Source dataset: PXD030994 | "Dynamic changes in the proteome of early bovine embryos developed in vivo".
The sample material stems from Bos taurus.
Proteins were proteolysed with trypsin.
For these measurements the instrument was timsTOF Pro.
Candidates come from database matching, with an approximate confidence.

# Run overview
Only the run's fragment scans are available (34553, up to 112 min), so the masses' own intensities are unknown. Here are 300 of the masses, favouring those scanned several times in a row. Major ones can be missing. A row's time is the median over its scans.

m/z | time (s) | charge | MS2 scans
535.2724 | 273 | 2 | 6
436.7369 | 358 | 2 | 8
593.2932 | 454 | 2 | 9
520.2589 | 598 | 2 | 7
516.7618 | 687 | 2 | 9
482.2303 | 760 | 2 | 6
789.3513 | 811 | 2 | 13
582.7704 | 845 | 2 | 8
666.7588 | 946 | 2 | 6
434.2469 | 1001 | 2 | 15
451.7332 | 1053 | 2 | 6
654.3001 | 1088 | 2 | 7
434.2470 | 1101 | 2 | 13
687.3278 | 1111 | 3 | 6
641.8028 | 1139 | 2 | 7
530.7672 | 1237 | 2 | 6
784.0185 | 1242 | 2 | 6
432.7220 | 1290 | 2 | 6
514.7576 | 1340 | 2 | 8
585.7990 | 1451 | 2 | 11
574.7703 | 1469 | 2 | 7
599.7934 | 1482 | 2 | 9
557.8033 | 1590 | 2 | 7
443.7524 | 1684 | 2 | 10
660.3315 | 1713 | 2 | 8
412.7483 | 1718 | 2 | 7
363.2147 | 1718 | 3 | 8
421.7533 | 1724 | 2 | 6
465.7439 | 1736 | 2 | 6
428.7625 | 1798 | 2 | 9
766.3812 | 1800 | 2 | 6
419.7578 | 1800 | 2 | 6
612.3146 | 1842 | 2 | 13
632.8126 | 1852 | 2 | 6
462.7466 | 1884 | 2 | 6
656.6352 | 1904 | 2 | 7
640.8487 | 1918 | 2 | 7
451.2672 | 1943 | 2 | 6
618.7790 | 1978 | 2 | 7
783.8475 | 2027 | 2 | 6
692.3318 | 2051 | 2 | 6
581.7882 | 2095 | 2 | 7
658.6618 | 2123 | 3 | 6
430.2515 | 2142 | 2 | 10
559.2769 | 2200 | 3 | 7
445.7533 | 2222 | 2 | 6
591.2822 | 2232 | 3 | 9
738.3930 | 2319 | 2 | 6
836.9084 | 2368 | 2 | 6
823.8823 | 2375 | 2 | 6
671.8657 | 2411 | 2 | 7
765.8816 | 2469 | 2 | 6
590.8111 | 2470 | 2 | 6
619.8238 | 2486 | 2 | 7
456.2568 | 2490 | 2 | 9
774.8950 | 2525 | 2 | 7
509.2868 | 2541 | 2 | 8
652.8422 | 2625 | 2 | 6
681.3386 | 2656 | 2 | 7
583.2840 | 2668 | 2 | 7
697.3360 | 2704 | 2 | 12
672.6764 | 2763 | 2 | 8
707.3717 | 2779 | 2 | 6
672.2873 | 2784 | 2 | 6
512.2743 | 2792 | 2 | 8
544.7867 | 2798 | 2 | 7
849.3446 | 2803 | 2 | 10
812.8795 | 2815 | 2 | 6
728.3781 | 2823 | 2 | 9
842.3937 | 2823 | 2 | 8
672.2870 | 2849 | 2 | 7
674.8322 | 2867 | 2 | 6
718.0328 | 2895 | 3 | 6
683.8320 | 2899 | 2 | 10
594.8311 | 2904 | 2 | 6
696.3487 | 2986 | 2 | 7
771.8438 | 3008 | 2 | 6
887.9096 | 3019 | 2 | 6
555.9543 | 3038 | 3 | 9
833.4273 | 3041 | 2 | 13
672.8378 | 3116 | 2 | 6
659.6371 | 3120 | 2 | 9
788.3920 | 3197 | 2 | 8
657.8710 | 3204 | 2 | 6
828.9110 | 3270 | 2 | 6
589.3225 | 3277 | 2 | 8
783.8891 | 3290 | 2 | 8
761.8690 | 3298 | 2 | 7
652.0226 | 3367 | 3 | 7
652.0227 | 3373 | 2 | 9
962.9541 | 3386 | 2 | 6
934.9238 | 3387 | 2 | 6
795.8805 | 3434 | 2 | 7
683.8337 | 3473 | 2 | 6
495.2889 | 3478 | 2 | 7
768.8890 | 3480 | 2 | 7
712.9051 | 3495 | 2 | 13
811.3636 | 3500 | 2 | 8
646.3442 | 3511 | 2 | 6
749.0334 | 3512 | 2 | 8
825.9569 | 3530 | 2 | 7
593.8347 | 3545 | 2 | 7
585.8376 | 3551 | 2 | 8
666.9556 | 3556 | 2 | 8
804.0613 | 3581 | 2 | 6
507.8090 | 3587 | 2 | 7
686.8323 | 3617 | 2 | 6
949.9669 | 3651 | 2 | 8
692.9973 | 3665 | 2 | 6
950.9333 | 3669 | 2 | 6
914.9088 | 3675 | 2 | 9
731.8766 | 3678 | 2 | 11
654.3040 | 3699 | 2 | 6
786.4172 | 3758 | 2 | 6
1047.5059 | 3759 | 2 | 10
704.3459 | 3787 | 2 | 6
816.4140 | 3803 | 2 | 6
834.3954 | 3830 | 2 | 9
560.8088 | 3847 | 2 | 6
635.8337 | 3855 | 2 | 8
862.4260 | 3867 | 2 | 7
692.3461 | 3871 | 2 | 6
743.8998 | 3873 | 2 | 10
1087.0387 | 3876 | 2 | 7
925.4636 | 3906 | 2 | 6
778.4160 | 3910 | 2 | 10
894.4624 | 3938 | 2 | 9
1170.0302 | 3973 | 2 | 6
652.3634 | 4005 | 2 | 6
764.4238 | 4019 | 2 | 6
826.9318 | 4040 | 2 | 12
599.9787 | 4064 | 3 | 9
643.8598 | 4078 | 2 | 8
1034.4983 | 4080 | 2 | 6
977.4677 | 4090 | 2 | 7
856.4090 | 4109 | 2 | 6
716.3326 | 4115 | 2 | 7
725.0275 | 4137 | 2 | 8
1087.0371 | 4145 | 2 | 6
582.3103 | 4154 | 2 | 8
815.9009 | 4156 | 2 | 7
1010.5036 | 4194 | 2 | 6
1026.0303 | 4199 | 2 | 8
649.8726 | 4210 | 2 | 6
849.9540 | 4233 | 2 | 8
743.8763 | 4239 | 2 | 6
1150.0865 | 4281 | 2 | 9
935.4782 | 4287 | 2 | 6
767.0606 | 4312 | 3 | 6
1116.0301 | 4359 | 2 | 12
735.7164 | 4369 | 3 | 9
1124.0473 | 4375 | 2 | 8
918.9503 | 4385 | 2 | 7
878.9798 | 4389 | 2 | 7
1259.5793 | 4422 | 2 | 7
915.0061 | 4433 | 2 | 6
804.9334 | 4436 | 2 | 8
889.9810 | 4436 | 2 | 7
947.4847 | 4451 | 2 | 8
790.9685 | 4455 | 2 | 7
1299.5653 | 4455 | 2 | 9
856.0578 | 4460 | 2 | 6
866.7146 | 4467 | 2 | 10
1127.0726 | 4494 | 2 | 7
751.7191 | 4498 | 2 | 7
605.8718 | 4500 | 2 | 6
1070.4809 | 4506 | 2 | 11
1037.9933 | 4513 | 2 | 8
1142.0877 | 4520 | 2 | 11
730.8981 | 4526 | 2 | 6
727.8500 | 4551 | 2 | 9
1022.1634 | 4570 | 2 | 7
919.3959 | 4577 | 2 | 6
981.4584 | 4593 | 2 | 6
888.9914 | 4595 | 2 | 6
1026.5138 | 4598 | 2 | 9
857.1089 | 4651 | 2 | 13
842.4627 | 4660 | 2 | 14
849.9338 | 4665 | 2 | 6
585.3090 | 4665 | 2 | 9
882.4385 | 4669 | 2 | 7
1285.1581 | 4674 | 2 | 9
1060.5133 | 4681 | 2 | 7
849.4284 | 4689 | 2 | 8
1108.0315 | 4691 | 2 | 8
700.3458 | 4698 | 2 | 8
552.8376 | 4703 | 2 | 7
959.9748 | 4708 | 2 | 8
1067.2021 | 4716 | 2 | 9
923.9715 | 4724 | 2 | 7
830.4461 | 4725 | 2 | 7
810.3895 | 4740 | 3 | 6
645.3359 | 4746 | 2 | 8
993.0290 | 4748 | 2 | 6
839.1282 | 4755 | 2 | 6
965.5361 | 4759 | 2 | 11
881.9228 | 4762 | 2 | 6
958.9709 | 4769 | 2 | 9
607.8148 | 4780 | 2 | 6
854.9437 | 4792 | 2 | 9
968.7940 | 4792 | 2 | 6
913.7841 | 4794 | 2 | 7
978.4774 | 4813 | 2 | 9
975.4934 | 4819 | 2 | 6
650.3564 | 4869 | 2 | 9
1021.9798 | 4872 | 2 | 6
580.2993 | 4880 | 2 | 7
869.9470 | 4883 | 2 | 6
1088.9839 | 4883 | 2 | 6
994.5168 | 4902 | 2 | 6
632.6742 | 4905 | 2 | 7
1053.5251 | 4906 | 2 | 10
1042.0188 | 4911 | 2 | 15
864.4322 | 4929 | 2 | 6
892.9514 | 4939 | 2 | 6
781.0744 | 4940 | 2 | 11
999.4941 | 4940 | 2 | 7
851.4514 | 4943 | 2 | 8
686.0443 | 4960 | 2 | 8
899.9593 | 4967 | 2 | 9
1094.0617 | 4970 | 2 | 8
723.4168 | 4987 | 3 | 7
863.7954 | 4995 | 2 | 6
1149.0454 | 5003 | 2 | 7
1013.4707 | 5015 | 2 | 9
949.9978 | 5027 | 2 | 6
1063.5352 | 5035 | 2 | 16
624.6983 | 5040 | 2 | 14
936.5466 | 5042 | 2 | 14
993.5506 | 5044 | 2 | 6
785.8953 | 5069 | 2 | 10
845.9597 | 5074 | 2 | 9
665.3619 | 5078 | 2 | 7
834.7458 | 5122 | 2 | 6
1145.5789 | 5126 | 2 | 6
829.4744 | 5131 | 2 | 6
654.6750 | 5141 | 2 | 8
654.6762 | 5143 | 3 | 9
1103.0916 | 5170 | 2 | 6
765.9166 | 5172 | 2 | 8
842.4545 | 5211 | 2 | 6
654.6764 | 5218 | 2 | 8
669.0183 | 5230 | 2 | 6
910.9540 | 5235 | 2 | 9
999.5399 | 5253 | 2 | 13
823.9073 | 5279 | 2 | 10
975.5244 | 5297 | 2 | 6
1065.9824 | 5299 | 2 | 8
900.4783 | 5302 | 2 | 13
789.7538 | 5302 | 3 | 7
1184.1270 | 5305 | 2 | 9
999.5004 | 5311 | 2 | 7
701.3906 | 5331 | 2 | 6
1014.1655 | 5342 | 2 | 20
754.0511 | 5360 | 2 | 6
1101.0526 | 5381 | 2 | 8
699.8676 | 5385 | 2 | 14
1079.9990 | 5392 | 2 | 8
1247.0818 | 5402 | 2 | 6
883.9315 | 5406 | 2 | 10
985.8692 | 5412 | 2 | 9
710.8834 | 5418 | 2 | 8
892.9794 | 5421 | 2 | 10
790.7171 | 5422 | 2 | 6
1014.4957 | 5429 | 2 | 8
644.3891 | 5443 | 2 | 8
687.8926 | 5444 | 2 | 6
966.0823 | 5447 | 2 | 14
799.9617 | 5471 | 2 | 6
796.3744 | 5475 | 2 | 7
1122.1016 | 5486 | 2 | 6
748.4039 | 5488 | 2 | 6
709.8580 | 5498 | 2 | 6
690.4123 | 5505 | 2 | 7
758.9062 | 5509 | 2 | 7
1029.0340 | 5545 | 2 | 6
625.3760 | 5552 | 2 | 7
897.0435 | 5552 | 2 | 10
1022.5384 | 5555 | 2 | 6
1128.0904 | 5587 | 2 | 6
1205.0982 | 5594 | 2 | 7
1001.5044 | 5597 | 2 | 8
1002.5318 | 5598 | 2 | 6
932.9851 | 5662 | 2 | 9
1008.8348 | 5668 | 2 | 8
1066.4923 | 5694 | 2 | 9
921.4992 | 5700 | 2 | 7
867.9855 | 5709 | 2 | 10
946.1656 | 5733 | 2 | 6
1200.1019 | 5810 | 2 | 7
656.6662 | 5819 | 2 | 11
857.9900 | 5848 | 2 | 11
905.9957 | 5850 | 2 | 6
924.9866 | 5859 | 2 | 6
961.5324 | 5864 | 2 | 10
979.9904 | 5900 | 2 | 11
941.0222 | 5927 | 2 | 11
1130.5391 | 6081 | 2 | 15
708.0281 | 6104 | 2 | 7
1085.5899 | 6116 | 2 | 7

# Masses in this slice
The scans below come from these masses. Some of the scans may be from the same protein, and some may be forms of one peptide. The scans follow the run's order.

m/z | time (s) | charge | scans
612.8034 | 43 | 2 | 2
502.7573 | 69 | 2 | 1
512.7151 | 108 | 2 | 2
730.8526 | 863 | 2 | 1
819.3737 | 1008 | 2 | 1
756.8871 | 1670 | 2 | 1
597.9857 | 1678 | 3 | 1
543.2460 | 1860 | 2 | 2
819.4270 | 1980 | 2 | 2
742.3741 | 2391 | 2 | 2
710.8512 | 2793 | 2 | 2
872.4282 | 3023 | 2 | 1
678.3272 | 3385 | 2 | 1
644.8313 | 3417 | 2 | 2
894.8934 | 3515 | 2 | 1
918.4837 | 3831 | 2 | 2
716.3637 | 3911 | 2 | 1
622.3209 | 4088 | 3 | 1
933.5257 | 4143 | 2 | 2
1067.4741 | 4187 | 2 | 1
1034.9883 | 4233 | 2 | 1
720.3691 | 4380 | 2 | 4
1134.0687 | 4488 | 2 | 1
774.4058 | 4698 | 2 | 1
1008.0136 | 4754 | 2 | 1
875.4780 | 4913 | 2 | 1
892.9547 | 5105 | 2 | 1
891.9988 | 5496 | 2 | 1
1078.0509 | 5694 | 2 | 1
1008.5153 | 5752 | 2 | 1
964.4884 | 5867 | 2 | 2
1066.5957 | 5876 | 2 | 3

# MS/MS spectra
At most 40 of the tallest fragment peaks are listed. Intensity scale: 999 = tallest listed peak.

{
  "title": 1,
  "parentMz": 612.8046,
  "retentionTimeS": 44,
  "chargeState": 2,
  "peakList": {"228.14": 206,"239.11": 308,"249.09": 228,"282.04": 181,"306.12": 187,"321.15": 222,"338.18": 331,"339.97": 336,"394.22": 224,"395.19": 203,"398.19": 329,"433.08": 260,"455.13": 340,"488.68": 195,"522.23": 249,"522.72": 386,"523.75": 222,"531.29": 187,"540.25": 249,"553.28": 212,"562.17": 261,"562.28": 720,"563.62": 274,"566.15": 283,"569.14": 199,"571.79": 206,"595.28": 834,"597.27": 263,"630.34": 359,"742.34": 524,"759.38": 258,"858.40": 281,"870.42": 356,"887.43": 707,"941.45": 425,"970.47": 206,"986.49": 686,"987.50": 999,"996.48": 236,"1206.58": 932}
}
Candidates:
- THVQEFAQHK (0.99)
From: Kinectin 1 (KTN1, A0AAA9SFW6)
Labelled peaks: 239.11 is b2; 338.18 is b3; 395.19 is y3-NH3; 398.19 is b7-H2O++; 553.28 is y9-H2O++; 562.28 is y9++; 595.28 is b5; 630.34 is y5; 742.34 is b6; 759.38 is y6; 870.42 is y7-NH3; 887.43 is y7; 941.45 is b8; 986.49 is y8

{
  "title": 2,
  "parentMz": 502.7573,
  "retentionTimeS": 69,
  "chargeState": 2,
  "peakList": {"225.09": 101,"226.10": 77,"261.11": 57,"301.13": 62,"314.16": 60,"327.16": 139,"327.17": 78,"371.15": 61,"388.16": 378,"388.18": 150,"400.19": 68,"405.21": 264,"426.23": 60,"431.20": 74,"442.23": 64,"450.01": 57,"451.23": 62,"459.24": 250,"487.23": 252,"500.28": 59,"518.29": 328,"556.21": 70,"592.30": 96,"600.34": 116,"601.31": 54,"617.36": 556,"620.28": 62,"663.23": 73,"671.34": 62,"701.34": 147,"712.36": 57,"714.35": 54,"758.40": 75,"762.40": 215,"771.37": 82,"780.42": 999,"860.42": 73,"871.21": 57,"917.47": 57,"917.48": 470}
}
Candidates:
- SHYVLNGSK (0.99)
From: Complex I assembly factor ACAD9, mitochondrial (ACAD9, A0A3Q1MP25)
Labelled peaks: 225.09 is b2; 301.13 is int(HY); 388.16 is b3; 388.18 is y4-NH3; 400.19 is int(HYV); 405.21 is y4; 459.24 is y8++; 487.23 is b4; 500.28 is y5-H2O; 518.29 is y5; 617.36 is y6; 714.35 is b6; 762.40 is y7-H2O; 771.37 is b7; 780.42 is y7; 917.48 is y8

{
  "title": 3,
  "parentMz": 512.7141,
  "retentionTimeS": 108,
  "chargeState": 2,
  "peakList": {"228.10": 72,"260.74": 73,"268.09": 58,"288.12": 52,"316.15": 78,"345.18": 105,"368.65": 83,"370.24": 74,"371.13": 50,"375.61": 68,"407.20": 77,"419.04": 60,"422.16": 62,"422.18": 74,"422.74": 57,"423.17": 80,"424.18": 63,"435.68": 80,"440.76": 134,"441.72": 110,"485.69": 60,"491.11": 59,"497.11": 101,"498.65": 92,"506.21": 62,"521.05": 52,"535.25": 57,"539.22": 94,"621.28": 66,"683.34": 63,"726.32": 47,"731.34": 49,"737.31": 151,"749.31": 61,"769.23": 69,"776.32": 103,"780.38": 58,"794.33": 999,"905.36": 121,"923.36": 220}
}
Candidates:
- TEGSDLC(+57.02)DK (0.99)
From: Dolichyl-diphosphooligosaccharide--protein glycosyltransferase subunit 1 (RPN1, A0AAA9TFB6)
Labelled peaks: 288.12 is b3; 316.15 is int(SDL); 422.16 is y3; 535.25 is y4; 737.31 is y6; 776.32 is y7-H2O; 794.33 is y7; 905.36 is y8-H2O; 923.36 is y8

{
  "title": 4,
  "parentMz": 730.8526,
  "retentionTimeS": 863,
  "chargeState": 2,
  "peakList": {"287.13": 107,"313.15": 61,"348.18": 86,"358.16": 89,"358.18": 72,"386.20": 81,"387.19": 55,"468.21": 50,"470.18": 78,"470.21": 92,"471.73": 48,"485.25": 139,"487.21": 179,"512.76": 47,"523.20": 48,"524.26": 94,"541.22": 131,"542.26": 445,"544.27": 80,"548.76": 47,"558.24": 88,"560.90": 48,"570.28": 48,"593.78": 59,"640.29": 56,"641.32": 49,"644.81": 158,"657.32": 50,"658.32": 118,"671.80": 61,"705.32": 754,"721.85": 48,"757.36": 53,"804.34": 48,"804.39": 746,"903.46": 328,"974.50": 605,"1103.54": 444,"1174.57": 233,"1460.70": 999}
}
Candidates:
- TANAEAVVYGHGSGK (0.99)
From: Small ribosomal subunit protein uS9m (MRPS9, Q58DQ5)
Labelled peaks: 287.13 is b3; 348.18 is y4; 358.16 is b4; 468.21 is y5-NH3; 470.18 is b5-NH3; 485.25 is y5; 487.21 is b5; 524.26 is y6-H2O; 541.22 is b6-NH3; 542.26 is y6; 558.24 is b6; 640.29 is b7-NH3; 644.81 is y13++; 657.32 is b7; 705.32 is y7; 721.85 is precursor-H2O++; 804.39 is y8; 903.46 is y9; 974.50 is y10; 1103.54 is y11; 1174.57 is y12; 1460.70 is precursor

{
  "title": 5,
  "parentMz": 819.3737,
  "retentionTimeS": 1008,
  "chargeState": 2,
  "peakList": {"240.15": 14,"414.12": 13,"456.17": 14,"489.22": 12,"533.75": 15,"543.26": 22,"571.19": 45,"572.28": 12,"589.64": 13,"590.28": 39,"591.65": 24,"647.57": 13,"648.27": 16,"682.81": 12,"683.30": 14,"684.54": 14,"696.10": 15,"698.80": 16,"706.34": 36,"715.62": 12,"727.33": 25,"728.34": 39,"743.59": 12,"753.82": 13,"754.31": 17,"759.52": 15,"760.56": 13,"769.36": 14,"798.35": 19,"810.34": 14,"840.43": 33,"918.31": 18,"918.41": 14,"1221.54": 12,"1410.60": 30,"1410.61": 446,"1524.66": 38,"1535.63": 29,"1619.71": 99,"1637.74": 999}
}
Candidates:
- LNPNDEDIHTANER (0.90)
From: Argininosuccinate lyase (ASL, Q3SZJ0)
Labelled peaks: 456.17 is int(PNDE); 533.75 is y9-H2O++; 571.19 is int(PNDED); 572.28 is y5-H2O; 590.28 is y5; 648.27 is y11-H2O++; 683.30 is b6; 727.33 is y6; 753.82 is y13-H2O++; 754.31 is y13-NH3++; 840.43 is y7; 1410.61 is y12; 1524.66 is y13; 1637.74 is precursor

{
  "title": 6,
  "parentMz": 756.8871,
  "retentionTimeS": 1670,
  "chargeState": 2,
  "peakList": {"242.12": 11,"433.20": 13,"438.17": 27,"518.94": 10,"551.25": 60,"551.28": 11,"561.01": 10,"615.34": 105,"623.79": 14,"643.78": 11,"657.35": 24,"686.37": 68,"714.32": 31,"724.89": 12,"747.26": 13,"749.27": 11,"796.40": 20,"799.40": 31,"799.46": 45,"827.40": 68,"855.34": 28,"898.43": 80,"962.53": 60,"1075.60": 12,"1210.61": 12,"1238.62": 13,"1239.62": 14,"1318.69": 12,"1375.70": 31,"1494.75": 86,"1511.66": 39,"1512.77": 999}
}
Candidates:
- HGNEIYIAPSGVQK (0.99)
From: Methylthioribulose-1-phosphate dehydratase (APIP, Q0VCJ2)
Labelled peaks: 438.17 is b4; 551.25 is b5; 615.34 is y6; 686.37 is y7; 714.32 is b6; 799.40 is a7; 799.46 is y8; 827.40 is b7; 898.43 is b8; 962.53 is y9; 1075.60 is y10; 1210.61 is a12; 1238.62 is b12; 1239.62 is b12 M+1; 1318.69 is y12; 1375.70 is y13; 1512.77 is precursor

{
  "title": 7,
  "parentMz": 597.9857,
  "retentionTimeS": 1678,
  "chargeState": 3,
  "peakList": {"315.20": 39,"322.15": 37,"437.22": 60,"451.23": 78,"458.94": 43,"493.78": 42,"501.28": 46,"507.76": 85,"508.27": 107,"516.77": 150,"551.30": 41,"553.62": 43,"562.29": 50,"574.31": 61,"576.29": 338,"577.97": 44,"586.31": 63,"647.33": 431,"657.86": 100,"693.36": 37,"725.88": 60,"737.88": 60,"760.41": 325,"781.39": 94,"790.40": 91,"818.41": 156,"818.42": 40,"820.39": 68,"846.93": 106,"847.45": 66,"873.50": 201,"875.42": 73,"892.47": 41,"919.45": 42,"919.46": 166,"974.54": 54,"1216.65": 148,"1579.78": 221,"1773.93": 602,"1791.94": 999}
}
Candidates:
- VLEHTTHTLLAGEAATK (0.99)
From: N(4)-(Beta-N-acetylglucosaminyl)-L-asparaginase (AGA, F1MGY9)
Labelled peaks: 451.23 is b8-H2O++; 507.76 is b9-H2O++; 508.27 is b9-H2O++ M+1; 516.77 is b9++; 562.29 is b5-H2O; 576.29 is y6; 647.33 is y7; 725.88 is y14++; 760.41 is y8; 781.39 is y15-H2O++; 790.40 is y15++; 818.42 is b7; 846.93 is y16++; 873.50 is y9; 919.46 is b8; 974.54 is y10; 1216.65 is b11; 1579.78 is y15; 1791.94 is precursor

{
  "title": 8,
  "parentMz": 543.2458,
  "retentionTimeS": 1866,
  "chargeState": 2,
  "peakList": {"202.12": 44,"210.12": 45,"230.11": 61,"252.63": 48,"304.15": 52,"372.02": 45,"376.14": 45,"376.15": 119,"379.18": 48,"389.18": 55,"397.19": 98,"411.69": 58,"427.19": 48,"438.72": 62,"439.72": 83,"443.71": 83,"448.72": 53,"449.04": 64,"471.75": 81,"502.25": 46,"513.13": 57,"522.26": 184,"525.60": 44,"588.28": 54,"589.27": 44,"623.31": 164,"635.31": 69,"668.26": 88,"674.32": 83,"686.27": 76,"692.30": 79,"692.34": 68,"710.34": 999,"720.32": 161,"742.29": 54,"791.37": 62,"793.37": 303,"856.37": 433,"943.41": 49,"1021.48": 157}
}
Candidates:
- DLM(+15.99)STEAFR (0.90)
From: Galactokinase (GALK1, A6H768)
Labelled peaks: 252.63 is y4-H2O++; 376.15 is b3; 522.26 is y4; 623.31 is y5; 692.34 is y6-H2O; 710.34 is y6

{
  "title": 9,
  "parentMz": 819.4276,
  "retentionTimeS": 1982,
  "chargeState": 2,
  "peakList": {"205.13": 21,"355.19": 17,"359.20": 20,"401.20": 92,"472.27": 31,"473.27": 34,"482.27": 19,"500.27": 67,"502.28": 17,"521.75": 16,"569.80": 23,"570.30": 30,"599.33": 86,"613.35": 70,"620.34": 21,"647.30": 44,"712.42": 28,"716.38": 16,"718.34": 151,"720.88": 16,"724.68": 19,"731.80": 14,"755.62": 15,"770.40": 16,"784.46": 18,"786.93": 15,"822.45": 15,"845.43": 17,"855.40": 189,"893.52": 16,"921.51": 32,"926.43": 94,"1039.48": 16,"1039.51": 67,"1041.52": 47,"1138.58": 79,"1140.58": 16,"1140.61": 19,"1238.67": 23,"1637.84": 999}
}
Candidates:
- VTAEVVLAHAGSGSSPR (0.99)
From: Dolichyl-diphosphooligosaccharide--protein glycosyltransferase subunit 1 (RPN1, A0AAA9TFB6)
Labelled peaks: 359.20 is y3; 401.20 is b4; 472.27 is a5; 500.27 is b5; 569.80 is y12++; 570.30 is y12++ M+1; 599.33 is b6; 647.30 is y7; 712.42 is b7; 718.34 is y8; 855.40 is y9; 926.43 is y10; 1039.51 is y11; 1138.58 is y12; 1637.84 is precursor

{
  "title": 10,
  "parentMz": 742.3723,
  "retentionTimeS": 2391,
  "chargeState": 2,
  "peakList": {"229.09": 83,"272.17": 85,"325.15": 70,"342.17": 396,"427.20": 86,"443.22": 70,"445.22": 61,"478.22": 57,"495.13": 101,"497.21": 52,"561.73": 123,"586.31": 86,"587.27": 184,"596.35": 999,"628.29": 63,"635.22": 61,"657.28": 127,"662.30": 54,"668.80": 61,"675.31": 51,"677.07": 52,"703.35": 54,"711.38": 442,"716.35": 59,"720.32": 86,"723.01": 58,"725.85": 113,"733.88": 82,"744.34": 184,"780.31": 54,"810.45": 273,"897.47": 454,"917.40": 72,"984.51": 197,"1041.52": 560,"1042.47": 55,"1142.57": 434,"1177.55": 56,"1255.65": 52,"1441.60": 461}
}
Candidates:
- NNLTGSSVDPNLPR (0.99)
From: BAR/IMD domain-containing adapter protein 2-like 1 (BAIAP2L1, F1MXR0)
Labelled peaks: 229.09 is b2; 272.17 is y2; 325.15 is b3-NH3; 342.17 is b3; 443.22 is b4; 587.27 is b6; 596.35 is y5; 657.28 is b7-NH3; 711.38 is y6; 733.88 is precursor-NH3++; 810.45 is y7; 897.47 is y8; 984.51 is y9; 1041.52 is y10; 1142.57 is y11; 1255.65 is y12

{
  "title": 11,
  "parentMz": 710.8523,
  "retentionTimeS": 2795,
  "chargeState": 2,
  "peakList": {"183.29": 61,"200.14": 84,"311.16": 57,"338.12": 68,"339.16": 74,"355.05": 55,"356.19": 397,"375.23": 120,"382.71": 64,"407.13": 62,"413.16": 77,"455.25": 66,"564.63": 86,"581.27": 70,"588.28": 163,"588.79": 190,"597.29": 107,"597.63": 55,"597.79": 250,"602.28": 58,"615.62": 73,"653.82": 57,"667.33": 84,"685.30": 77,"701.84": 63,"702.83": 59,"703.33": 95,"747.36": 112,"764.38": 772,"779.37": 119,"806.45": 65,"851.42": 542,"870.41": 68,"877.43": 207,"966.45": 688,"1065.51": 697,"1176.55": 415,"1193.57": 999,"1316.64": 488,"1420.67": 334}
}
Candidates:
- NIQVDSPYEISR (0.99)
From: Dolichyl-diphosphooligosaccharide--protein glycosyltransferase subunit 1 (RPN1, A0AAA9TFB6)
Labelled peaks: 200.14 is a2; 339.16 is b3-NH3; 356.19 is b3; 375.23 is y3; 455.25 is b4; 588.28 is y10-H2O++; 588.79 is y10-NH3++; 597.29 is y10++; 653.82 is y11++; 667.33 is y5; 701.84 is precursor-H2O++; 747.36 is y6-NH3; 764.38 is y6; 851.42 is y7; 966.45 is y8; 1065.51 is y9; 1176.55 is y10-NH3; 1193.57 is y10

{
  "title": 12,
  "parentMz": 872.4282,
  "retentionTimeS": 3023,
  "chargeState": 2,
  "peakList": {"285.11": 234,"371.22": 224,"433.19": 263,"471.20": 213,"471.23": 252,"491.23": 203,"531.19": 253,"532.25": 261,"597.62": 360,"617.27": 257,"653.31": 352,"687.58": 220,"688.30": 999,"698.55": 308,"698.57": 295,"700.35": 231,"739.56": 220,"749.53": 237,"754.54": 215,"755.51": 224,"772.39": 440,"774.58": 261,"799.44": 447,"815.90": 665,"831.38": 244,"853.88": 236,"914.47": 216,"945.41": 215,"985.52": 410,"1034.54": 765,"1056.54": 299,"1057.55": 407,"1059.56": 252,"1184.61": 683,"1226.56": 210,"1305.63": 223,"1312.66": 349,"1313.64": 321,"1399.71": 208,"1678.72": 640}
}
Candidates:
- LC(+57.02)ASGAGAAADPAIEEIK (0.99)
From: Cytosolic Fe-S cluster assembly factor NUBP1 (NUBP1, Q24K00)
Labelled peaks: 471.20 is b5-H2O; 617.27 is b7; 688.30 is b8; 700.35 is y15++; 799.44 is y7; 815.90 is y17++; 914.47 is y8; 945.41 is b11; 985.52 is y9; 1056.54 is y10; 1184.61 is y12; 1226.56 is b14; 1312.66 is y14; 1399.71 is y15

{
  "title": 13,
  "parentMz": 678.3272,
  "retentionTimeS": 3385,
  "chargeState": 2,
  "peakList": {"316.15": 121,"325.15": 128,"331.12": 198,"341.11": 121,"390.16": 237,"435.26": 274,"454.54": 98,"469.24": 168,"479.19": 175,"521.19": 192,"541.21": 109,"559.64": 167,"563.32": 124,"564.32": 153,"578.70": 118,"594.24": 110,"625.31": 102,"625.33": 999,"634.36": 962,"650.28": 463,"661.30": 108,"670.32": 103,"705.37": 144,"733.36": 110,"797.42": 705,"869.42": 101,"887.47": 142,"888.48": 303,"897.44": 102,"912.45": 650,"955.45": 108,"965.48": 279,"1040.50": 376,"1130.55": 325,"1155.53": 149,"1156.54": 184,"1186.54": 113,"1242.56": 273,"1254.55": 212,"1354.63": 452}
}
Candidates:
- LSDQDYAQFIR (0.99)
From: Small ribosomal subunit protein uS9m (MRPS9, Q58DQ5)
Labelled peaks: 316.15 is b3; 331.12 is int(SDQ); 435.26 is y3; 541.21 is b5-H2O; 563.32 is y4; 634.36 is y5; 797.42 is y6; 912.45 is y7; 1040.50 is y8; 1155.53 is y9; 1156.54 is y9 M+1; 1242.56 is y10

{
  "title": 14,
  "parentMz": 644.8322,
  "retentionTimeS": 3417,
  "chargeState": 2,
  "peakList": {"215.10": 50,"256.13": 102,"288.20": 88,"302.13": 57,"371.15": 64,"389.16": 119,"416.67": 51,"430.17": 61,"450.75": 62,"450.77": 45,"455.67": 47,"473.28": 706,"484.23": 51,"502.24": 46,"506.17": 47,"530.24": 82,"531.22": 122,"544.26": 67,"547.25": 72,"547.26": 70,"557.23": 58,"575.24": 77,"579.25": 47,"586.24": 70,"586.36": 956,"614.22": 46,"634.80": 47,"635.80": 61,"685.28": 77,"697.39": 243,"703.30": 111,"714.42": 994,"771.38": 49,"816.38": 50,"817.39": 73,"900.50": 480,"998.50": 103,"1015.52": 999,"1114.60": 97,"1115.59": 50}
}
Candidates:
- SSVDWQIGQLR (0.99)
From: Argininosuccinate lyase (ASL, Q3SZJ0)
Labelled peaks: 256.13 is b3-H2O; 288.20 is y2; 371.15 is b4-H2O; 389.16 is b4; 430.17 is int(DWQ); 450.75 is y7++; 473.28 is y4; 547.25 is a5; 557.23 is b5-H2O; 575.24 is b5; 586.36 is y5; 685.28 is b6-H2O; 697.39 is y6-NH3; 703.30 is b6; 714.42 is y6; 816.38 is b7; 900.50 is y7; 998.50 is y8-NH3; 1015.52 is y8

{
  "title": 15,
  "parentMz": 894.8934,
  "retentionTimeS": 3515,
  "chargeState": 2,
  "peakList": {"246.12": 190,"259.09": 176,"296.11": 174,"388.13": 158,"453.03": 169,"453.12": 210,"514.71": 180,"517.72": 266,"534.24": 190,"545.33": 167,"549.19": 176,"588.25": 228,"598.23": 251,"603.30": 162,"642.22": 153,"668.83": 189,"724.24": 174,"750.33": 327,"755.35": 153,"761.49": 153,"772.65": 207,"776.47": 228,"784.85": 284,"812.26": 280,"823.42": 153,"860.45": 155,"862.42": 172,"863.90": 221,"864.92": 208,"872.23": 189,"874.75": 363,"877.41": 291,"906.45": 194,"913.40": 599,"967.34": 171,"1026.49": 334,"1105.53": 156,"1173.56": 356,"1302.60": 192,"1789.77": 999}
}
Candidates:
- EEEVEFLYNENM(+15.99)VK (0.90)
From: Isoleucine--tRNA ligase, cytoplasmic (IARS1, A0AAA9TK25)
Labelled peaks: 259.09 is b2; 388.13 is b3; 598.23 is b5-H2O; 913.40 is y7; 1026.49 is y8; 1173.56 is y9; 1302.60 is y10

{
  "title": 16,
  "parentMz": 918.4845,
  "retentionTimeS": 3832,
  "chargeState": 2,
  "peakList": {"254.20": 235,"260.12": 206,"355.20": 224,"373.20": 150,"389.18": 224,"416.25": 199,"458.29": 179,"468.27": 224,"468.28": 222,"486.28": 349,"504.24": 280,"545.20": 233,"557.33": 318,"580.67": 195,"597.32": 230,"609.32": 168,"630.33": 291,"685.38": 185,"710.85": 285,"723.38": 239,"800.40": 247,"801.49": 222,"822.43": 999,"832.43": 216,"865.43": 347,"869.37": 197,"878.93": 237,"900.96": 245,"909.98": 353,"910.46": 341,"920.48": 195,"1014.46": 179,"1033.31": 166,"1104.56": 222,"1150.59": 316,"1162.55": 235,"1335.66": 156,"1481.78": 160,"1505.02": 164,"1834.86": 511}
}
Candidates:
- TASLLAENTLSTSTLASR (0.90)
From: DNA-dependent protein kinase catalytic subunit (PRKDC, E1BLB6)
Labelled peaks: 260.12 is b3; 355.20 is b4-H2O; 373.20 is b4; 458.29 is a5; 468.27 is y9++; 468.28 is b5-H2O; 486.28 is b5; 557.33 is b6; 723.38 is y14-H2O++; 800.40 is b8; 822.43 is y8; 832.43 is y16++; 909.98 is precursor-NH3++; 1150.59 is y11

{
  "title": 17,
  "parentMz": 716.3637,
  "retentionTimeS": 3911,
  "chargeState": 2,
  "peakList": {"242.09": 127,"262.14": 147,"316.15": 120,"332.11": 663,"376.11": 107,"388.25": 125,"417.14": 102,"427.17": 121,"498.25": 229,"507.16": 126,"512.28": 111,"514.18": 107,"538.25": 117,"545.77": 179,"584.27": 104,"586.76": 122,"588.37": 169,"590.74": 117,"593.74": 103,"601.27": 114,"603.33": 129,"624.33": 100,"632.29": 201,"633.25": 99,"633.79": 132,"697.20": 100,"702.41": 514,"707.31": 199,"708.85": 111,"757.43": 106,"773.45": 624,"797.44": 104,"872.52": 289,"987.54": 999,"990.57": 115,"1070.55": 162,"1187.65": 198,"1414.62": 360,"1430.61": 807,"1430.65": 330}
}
Candidates:
- DESLDVANSILQK (0.99)
From: 5'-nucleotidase (LOC534181, A0A3Q1MUV7)
Labelled peaks: 316.15 is int(SLD); 332.11 is b3; 388.25 is y3; 427.17 is b4-H2O; 588.37 is y5; 702.41 is y6; 773.45 is y7; 872.52 is y8; 987.54 is y9; 1187.65 is y11

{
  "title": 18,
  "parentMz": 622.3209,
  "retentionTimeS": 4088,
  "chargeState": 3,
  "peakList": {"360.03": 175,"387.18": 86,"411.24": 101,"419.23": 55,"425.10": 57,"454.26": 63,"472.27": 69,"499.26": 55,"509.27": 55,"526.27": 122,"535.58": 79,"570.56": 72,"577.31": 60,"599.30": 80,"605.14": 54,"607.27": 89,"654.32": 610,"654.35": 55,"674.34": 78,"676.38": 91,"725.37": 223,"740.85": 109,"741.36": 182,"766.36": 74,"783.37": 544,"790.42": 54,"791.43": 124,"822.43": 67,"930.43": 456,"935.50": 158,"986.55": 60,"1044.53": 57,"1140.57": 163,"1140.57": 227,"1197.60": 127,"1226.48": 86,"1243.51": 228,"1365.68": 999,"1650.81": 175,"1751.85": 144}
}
Candidates:
- ITGLDPAGPLFEGADVHR (0.99)
From: Endothelial lipase (LIPG, A0A3Q1LR40)
Labelled peaks: 411.24 is y3; 526.27 is y4; 599.30 is y11++; 654.32 is y6; 674.34 is y13-H2O++; 725.37 is b8; 740.85 is y14++; 741.36 is y14++ M+1; 783.37 is y7; 822.43 is b9; 930.43 is y8; 935.50 is b10; 1140.57 is y10; 1197.60 is y11; 1365.68 is y13; 1650.81 is y16; 1751.85 is y17

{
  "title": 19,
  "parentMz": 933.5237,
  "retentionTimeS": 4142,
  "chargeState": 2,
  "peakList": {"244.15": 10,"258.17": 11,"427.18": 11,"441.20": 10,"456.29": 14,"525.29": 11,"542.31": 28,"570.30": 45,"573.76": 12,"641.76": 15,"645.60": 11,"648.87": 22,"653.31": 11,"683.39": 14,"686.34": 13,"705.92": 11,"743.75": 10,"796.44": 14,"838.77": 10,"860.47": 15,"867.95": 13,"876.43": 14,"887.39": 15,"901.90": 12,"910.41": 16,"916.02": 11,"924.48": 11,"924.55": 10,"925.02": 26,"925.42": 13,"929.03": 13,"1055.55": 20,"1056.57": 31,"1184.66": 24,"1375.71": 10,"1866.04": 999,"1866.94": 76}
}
Candidates:
- EVIDLIKPDQVEVIQK (0.90)
From: Kinectin 1 (KTN1, A0AAA9SFW6)
Labelled peaks: 542.31 is a5; 570.30 is b5; 648.87 is y11++; 683.39 is b6; 796.44 is b14++; 860.47 is b15++; 1055.55 is y9; 1866.04 is precursor

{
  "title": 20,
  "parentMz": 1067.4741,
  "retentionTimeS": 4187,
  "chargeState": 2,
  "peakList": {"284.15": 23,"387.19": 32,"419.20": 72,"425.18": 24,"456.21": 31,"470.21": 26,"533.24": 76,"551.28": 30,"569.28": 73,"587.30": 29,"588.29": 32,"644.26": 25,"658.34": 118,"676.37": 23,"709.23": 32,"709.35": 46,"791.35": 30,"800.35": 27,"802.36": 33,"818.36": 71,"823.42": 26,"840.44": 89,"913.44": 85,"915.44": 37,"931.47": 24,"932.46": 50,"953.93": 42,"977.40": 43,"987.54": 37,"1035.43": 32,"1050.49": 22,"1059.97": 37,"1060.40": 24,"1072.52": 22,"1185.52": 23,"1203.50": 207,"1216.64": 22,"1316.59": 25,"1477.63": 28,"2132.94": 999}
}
Candidates:
- EVASSLAC(+57.02)LPEWEENPM(+15.99)R (0.99)
From: TRPM8 channel-associated factor 2 (TCAF2, A6QLU7)
Labelled peaks: 387.19 is b4; 419.20 is y3; 456.21 is b5-H2O; 533.24 is y4; 569.28 is b6-H2O; 587.30 is b6; 658.34 is b7; 791.35 is y6; 800.35 is b8-H2O; 818.36 is b8; 913.44 is b9-H2O; 931.47 is b9; 977.40 is y7; 1203.50 is y9; 1316.59 is y10

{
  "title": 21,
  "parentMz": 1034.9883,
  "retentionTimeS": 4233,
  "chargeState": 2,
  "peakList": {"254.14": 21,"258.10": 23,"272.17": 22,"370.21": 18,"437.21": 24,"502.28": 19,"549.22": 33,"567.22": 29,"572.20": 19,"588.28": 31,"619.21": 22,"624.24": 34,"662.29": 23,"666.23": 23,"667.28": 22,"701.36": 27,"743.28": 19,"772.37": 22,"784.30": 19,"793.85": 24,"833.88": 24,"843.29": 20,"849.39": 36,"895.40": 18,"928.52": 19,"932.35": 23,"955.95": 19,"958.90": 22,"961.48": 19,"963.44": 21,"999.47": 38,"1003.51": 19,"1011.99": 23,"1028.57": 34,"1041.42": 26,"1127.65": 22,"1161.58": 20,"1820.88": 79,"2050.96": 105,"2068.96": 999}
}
Candidates:
- M(+15.99)TGGGFGGC(+57.02)TVTLLEASAAPR (0.90)
From: Galactokinase (GALK1, A6H768)
Labelled peaks: 272.17 is y2; 549.22 is b6-H2O; 567.22 is b6; 624.24 is b7; 701.36 is y7; 961.48 is y20++; 1028.57 is y10; 1041.42 is b11; 1127.65 is y11; 1820.88 is y19; 2068.96 is precursor

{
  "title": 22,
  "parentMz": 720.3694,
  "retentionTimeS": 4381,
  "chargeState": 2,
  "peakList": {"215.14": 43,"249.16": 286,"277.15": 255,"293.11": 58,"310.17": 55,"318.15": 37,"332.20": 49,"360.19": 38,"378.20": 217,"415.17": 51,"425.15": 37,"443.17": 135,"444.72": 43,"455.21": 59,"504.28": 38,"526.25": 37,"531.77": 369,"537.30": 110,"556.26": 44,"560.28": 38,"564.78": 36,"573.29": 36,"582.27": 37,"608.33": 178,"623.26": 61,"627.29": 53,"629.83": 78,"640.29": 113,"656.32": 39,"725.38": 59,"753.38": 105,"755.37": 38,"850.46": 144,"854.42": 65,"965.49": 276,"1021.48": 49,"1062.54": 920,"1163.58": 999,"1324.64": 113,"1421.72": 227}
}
Candidates:
- YITPDELANLYK (0.99)
From: Alpha-enolase (ENO1, Q9XSJ4)
Labelled peaks: 215.14 is int(IT); 249.16 is a2; 277.15 is b2; 310.17 is y2; 360.19 is b3-H2O; 378.20 is b3; 526.25 is int(PDELA); 531.77 is y9++; 537.30 is y4; 573.29 is y10-H2O++; 608.33 is y5; 629.83 is y11-H2O++; 640.29 is int(PDELAN); 850.46 is y7; 965.49 is y8; 1062.54 is y9; 1163.58 is y10

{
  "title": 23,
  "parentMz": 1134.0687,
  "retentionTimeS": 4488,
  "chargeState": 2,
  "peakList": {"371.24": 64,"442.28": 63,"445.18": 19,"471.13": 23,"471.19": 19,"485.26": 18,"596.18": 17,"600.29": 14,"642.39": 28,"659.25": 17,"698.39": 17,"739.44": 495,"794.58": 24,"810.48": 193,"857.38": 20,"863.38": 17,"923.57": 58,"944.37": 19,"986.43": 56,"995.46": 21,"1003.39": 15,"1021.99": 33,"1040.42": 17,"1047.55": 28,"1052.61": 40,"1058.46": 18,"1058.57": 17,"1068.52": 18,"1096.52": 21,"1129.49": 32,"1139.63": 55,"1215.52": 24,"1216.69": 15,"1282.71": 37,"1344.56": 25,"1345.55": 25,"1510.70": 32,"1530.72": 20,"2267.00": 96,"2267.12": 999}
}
Candidates:
- LLEENEEEAASELAPSLAPVR (0.99)
From: BAR/IMD domain-containing adapter protein 2-like 1 (BAIAP2L1, F1MXR0)
Labelled peaks: 371.24 is y3; 442.28 is y4; 485.26 is b4; 642.39 is y6; 739.44 is y7; 810.48 is y8; 857.38 is b7; 923.57 is y9; 986.43 is b8; 1040.42 is b9-NH3; 1052.61 is y10; 1068.52 is y20-H2O++; 1139.63 is y11; 1215.52 is b11; 1344.56 is b12; 1510.70 is b14-H2O; 2267.12 is precursor

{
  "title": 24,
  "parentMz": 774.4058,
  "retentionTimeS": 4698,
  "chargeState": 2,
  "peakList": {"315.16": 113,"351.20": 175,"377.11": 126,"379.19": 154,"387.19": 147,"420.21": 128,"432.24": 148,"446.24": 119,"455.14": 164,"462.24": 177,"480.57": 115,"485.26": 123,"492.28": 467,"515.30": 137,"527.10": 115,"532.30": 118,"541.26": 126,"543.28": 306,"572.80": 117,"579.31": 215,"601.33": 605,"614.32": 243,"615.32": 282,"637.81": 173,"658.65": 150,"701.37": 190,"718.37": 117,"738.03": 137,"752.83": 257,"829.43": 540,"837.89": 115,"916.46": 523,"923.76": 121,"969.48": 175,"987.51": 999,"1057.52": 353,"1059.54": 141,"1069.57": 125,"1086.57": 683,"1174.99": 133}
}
Candidates:
- SVAGFVASIDPDLTR (0.90)
From: PIWIL3 (PIWIL3, E1B838)
Labelled peaks: 315.16 is b4; 387.19 is int(ASID); 462.24 is b5; 543.28 is b6-H2O; 601.33 is y5; 614.32 is b7-H2O; 701.37 is b8-H2O; 829.43 is y7; 916.46 is y8; 969.48 is y9-H2O; 987.51 is y9; 1086.57 is y10

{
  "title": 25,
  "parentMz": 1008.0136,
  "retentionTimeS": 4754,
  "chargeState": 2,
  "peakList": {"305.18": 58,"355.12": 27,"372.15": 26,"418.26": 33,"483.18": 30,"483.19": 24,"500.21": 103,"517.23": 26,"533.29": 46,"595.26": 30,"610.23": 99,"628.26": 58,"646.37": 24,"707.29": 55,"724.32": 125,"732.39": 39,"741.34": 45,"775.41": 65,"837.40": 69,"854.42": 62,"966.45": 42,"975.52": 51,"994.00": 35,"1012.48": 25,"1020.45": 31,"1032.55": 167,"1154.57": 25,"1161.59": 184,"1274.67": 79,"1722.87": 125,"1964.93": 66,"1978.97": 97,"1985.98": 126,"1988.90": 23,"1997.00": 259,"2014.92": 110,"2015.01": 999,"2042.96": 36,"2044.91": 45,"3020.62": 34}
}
Candidates:
- QDQQQLLEGISELDIGTK (0.99)
From: TRPM8 channel-associated factor 2 (TCAF2, A6QLU7)
Labelled peaks: 305.18 is y3; 355.12 is b3-NH3; 372.15 is b3; 418.26 is y4; 483.18 is b4-NH3; 500.21 is b4; 533.29 is y5; 628.26 is b5; 646.37 is y6; 724.32 is b6-NH3; 741.34 is b6; 775.41 is y7; 837.40 is b7-NH3; 854.42 is b7; 966.45 is b8-NH3; 975.52 is y9; 1032.55 is y10; 1161.59 is y11; 1274.67 is y12; 2015.01 is precursor

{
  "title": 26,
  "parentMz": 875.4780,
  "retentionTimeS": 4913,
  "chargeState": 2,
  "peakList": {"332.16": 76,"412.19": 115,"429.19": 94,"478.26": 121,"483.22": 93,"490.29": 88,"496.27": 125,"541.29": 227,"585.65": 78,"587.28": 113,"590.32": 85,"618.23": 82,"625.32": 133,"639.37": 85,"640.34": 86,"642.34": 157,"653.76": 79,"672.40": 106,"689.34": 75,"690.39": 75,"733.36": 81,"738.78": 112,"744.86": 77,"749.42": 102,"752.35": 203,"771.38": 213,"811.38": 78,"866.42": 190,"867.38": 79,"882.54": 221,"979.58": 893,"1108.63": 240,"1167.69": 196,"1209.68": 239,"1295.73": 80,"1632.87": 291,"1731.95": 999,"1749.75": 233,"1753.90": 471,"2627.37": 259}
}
Candidates:
- QELGITEPPLRVEGLV (0.90)
From: Ubiquinone biosynthesis protein COQ4 homolog, mitochondrial (COQ4, Q05B52)
Labelled peaks: 490.29 is y9++; 541.29 is b5; 625.32 is b6-NH3; 642.34 is b6; 672.40 is y6; 690.39 is y13++; 771.38 is b7; 882.54 is y8; 979.58 is y9; 1108.63 is y10; 1209.68 is y11; 1632.87 is b15

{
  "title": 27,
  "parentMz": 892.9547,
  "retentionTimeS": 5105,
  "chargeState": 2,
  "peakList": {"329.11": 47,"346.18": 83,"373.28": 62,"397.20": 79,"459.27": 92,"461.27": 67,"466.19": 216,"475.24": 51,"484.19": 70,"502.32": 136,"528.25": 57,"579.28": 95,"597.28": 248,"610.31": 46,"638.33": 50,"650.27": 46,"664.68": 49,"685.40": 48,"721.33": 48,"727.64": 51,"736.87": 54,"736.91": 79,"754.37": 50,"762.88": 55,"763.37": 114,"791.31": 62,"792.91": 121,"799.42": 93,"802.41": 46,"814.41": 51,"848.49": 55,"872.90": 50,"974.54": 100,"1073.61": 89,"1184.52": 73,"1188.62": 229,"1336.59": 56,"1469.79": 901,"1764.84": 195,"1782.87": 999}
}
Candidates:
- EADPALDVETEIEILK (0.90)
From: Serine/threonine-protein kinase Chk2 (CHEK2, Q58DJ9)
Labelled peaks: 373.28 is y3; 397.20 is int(DPAL); 466.19 is b5-H2O; 502.32 is y4; 579.28 is b6-H2O; 597.28 is b6; 792.91 is y14++; 974.54 is y8; 1188.62 is y10; 1469.79 is y13

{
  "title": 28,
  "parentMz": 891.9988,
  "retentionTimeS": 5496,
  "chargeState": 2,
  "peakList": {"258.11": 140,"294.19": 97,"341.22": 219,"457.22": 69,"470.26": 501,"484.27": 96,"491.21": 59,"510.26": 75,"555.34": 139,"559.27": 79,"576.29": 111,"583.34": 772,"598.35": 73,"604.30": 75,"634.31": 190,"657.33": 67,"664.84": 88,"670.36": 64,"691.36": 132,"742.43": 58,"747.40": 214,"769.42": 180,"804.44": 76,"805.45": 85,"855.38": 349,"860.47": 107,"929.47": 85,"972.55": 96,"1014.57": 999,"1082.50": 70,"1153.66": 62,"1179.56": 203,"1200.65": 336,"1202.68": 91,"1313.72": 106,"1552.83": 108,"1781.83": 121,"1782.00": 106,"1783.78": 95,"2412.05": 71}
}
Candidates:
- VIQEIWPILSETLNK (0.90)
From: Transportin-3 (TNPO3, A5D7C4)
Labelled peaks: 341.22 is b3; 470.26 is b4; 484.27 is int(IQEI); 555.34 is a5; 583.34 is b5; 691.36 is y6; 769.42 is b6; 804.44 is y7; 1014.57 is y9; 1200.65 is y10; 1313.72 is y11; 1552.83 is y13-H2O

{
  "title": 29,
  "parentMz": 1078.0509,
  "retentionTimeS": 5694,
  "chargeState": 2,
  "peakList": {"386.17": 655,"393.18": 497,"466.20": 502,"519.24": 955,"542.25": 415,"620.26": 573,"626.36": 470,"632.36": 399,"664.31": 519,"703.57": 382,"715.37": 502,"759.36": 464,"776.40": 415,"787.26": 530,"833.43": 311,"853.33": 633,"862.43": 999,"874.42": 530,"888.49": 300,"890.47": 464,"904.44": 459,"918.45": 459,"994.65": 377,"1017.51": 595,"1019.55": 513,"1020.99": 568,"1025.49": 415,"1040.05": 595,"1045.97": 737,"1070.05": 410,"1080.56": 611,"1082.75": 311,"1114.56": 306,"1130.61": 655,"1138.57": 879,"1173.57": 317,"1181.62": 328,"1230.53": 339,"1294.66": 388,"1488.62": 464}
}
Candidates:
- IEINGVDYLLYFPVTQDR (0.90)
From: Small ribosomal subunit protein uS9m (MRPS9, Q58DQ5)
Labelled peaks: 519.24 is y4; 626.36 is b6; 715.37 is y6; 862.43 is y7; 904.44 is b8; 1017.51 is b9; 1025.49 is y8; 1130.61 is b10; 1138.57 is y9

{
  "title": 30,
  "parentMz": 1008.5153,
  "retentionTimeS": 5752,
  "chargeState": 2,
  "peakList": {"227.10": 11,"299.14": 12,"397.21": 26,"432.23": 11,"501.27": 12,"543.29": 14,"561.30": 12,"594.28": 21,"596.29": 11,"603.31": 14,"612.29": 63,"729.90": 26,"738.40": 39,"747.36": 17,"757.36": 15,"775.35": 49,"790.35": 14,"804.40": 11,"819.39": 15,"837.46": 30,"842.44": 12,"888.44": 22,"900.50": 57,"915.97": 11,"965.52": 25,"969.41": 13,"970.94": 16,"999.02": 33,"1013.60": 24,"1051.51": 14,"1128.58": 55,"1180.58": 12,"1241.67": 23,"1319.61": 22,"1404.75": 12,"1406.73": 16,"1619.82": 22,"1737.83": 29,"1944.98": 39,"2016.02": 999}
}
Candidates:
- APEVSQYIYQVYDSILK (0.99)
From: AP-1 complex subunit beta-1 (AP2B1, Q08DS7)
Labelled peaks: 397.21 is b4; 594.28 is b6-H2O; 612.29 is b6; 738.40 is y6; 747.36 is a7; 757.36 is b7-H2O; 775.35 is b7; 837.46 is y7; 888.44 is b8; 915.97 is y15-NH3++; 965.52 is y8; 1051.51 is b9; 1128.58 is y9; 1241.67 is y10; 1404.75 is y11; 1619.82 is y13; 1944.98 is y16; 2016.02 is precursor

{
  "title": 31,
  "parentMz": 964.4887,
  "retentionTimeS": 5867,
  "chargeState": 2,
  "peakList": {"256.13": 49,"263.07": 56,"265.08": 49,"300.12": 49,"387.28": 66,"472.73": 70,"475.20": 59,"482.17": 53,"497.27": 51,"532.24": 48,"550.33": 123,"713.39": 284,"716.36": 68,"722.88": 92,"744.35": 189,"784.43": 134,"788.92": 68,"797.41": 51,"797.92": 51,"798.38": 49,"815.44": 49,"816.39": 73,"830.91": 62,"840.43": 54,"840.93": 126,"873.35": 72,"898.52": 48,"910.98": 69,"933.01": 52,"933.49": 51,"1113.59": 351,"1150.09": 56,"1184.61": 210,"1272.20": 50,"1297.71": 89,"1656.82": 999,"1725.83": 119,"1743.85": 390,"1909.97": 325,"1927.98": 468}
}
Candidates:
- ALSPDM(+15.99)LATDLAYYLVR (0.99)
From: Argininosuccinate lyase (ASL, Q3SZJ0)
Labelled peaks: 263.07 is int(DM(+15.99)); 300.12 is int(SPD); 387.28 is y3; 550.33 is y4; 713.39 is y5; 716.36 is a7; 722.88 is y12++; 744.35 is b7; 784.43 is y6; 1113.59 is y9; 1184.61 is y10; 1297.71 is y11; 1656.82 is y14; 1725.83 is y15-H2O; 1743.85 is y15; 1927.98 is precursor

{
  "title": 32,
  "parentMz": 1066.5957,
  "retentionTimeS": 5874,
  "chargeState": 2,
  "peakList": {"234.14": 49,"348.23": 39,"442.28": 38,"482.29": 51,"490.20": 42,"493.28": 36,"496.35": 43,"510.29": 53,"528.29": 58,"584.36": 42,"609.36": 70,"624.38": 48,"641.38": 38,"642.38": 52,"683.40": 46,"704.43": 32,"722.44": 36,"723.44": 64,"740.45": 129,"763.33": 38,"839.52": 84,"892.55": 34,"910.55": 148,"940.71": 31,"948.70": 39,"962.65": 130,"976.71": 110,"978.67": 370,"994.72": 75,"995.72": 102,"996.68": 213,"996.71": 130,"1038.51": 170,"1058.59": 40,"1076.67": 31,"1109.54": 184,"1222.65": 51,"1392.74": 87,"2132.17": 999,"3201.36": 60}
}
Candidates:
- LSVLDLVVALAPHADEAAISK (0.90)
From: Ribosomal RNA processing 12 homolog (RRP12, A0A3Q1M070)
Labelled peaks: 234.14 is y2; 510.29 is b5-H2O; 528.29 is b5; 641.38 is b6; 722.44 is b7-H2O; 740.45 is b7; 839.52 is b8; 892.55 is b9-H2O; 910.55 is b9; 1038.51 is y10; 1076.67 is b11-H2O; 1109.54 is y11; 1222.65 is y12; 1392.74 is y14; 2132.17 is precursor

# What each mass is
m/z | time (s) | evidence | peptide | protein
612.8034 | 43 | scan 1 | THVQEFAQHK | KTN1
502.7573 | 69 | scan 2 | SHYVLNGSK | ACAD9
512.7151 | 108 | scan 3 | TEGSDLC(+57.02)DK | RPN1
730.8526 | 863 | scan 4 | TANAEAVVYGHGSGK | MRPS9
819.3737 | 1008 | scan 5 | LNPNDEDIHTANER | ASL
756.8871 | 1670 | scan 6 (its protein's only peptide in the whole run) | HGNEIYIAPSGVQK | APIP (rests on one peptide)
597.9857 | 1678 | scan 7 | VLEHTTHTLLAGEAATK | AGA
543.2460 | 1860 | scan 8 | DLM(+15.99)STEAFR | GALK1
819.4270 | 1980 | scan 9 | VTAEVVLAHAGSGSSPR | RPN1
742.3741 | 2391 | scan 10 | NNLTGSSVDPNLPR | BAIAP2L1
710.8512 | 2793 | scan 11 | NIQVDSPYEISR | RPN1
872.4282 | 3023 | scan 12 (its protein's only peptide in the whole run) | LC(+57.02)ASGAGAAADPAIEEIK | NUBP1 (rests on one peptide)
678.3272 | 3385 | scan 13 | LSDQDYAQFIR | MRPS9
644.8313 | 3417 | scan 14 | SSVDWQIGQLR | ASL
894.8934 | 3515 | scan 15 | EEEVEFLYNENM(+15.99)VK | IARS1
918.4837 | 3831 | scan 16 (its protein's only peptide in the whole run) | TASLLAENTLSTSTLASR | PRKDC (rests on one peptide)
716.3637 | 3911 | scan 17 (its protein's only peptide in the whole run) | DESLDVANSILQK | 5'-nucleotidase (A0A3Q1MUV7) (rests on one peptide)
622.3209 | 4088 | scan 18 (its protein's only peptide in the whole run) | ITGLDPAGPLFEGADVHR | LIPG (rests on one peptide)
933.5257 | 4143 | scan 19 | EVIDLIKPDQVEVIQK | KTN1
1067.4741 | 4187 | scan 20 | EVASSLAC(+57.02)LPEWEENPM(+15.99)R | TCAF2
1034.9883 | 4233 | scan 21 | M(+15.99)TGGGFGGC(+57.02)TVTLLEASAAPR | GALK1
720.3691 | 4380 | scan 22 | YITPDELANLYK | ENO1
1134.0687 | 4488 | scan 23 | LLEENEEEAASELAPSLAPVR | BAIAP2L1
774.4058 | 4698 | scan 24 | SVAGFVASIDPDLTR | PIWIL3
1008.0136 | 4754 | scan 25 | QDQQQLLEGISELDIGTK | TCAF2
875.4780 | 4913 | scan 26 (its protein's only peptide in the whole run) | QELGITEPPLRVEGLV | COQ4 (rests on one peptide)
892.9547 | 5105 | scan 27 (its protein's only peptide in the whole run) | EADPALDVETEIEILK | CHEK2 (rests on one peptide)
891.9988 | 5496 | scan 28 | VIQEIWPILSETLNK | TNPO3
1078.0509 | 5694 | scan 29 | IEINGVDYLLYFPVTQDR | MRPS9
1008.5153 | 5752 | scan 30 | APEVSQYIYQVYDSILK | AP2B1
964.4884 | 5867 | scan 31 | ALSPDM(+15.99)LATDLAYYLVR | ASL
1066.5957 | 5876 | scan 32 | LSVLDLVVALAPHADEAAISK | RRP12

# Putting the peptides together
- Scans 1 and 19: 2 peptides of Kinectin 1 (KTN1, A0AAA9SFW6). These scans cover residues 250-265 and 909-918 of its 1357 residues.
- Scans 3, 9 and 11: 3 peptides of Dolichyl-diphosphooligosaccharide--protein glycosyltransferase subunit 1 (RPN1, A0AAA9TFB6). These scans cover residues 144-160, 475-486 and 634-642 of its 702 residues.
- Scans 4, 13 and 29: 3 peptides of Small ribosomal subunit protein uS9m (MRPS9, Q58DQ5). These scans cover residues 213-223 and 278-310 of its 396 residues.
- Scans 5, 14 and 31: 3 peptides of Argininosuccinate lyase (ASL, Q3SZJ0). These scans cover residues 81-94, 363-379 and 446-456 of its 473 residues.
- Scans 8 and 21: 2 peptides of Galactokinase (GALK1, A6H768). These scans cover residues 268-276 and 343-363 of its 392 residues.
- Scans 10 and 23: 2 peptides of BAR/IMD domain-containing adapter protein 2-like 1 (BAIAP2L1, F1MXR0). These scans cover residues 315-328 and 399-419 of its 511 residues.
- Scans 20 and 25: 2 peptides of TRPM8 channel-associated factor 2 (TCAF2, A6QLU7). These scans cover residues 215-232 and 894-911 of its 914 residues.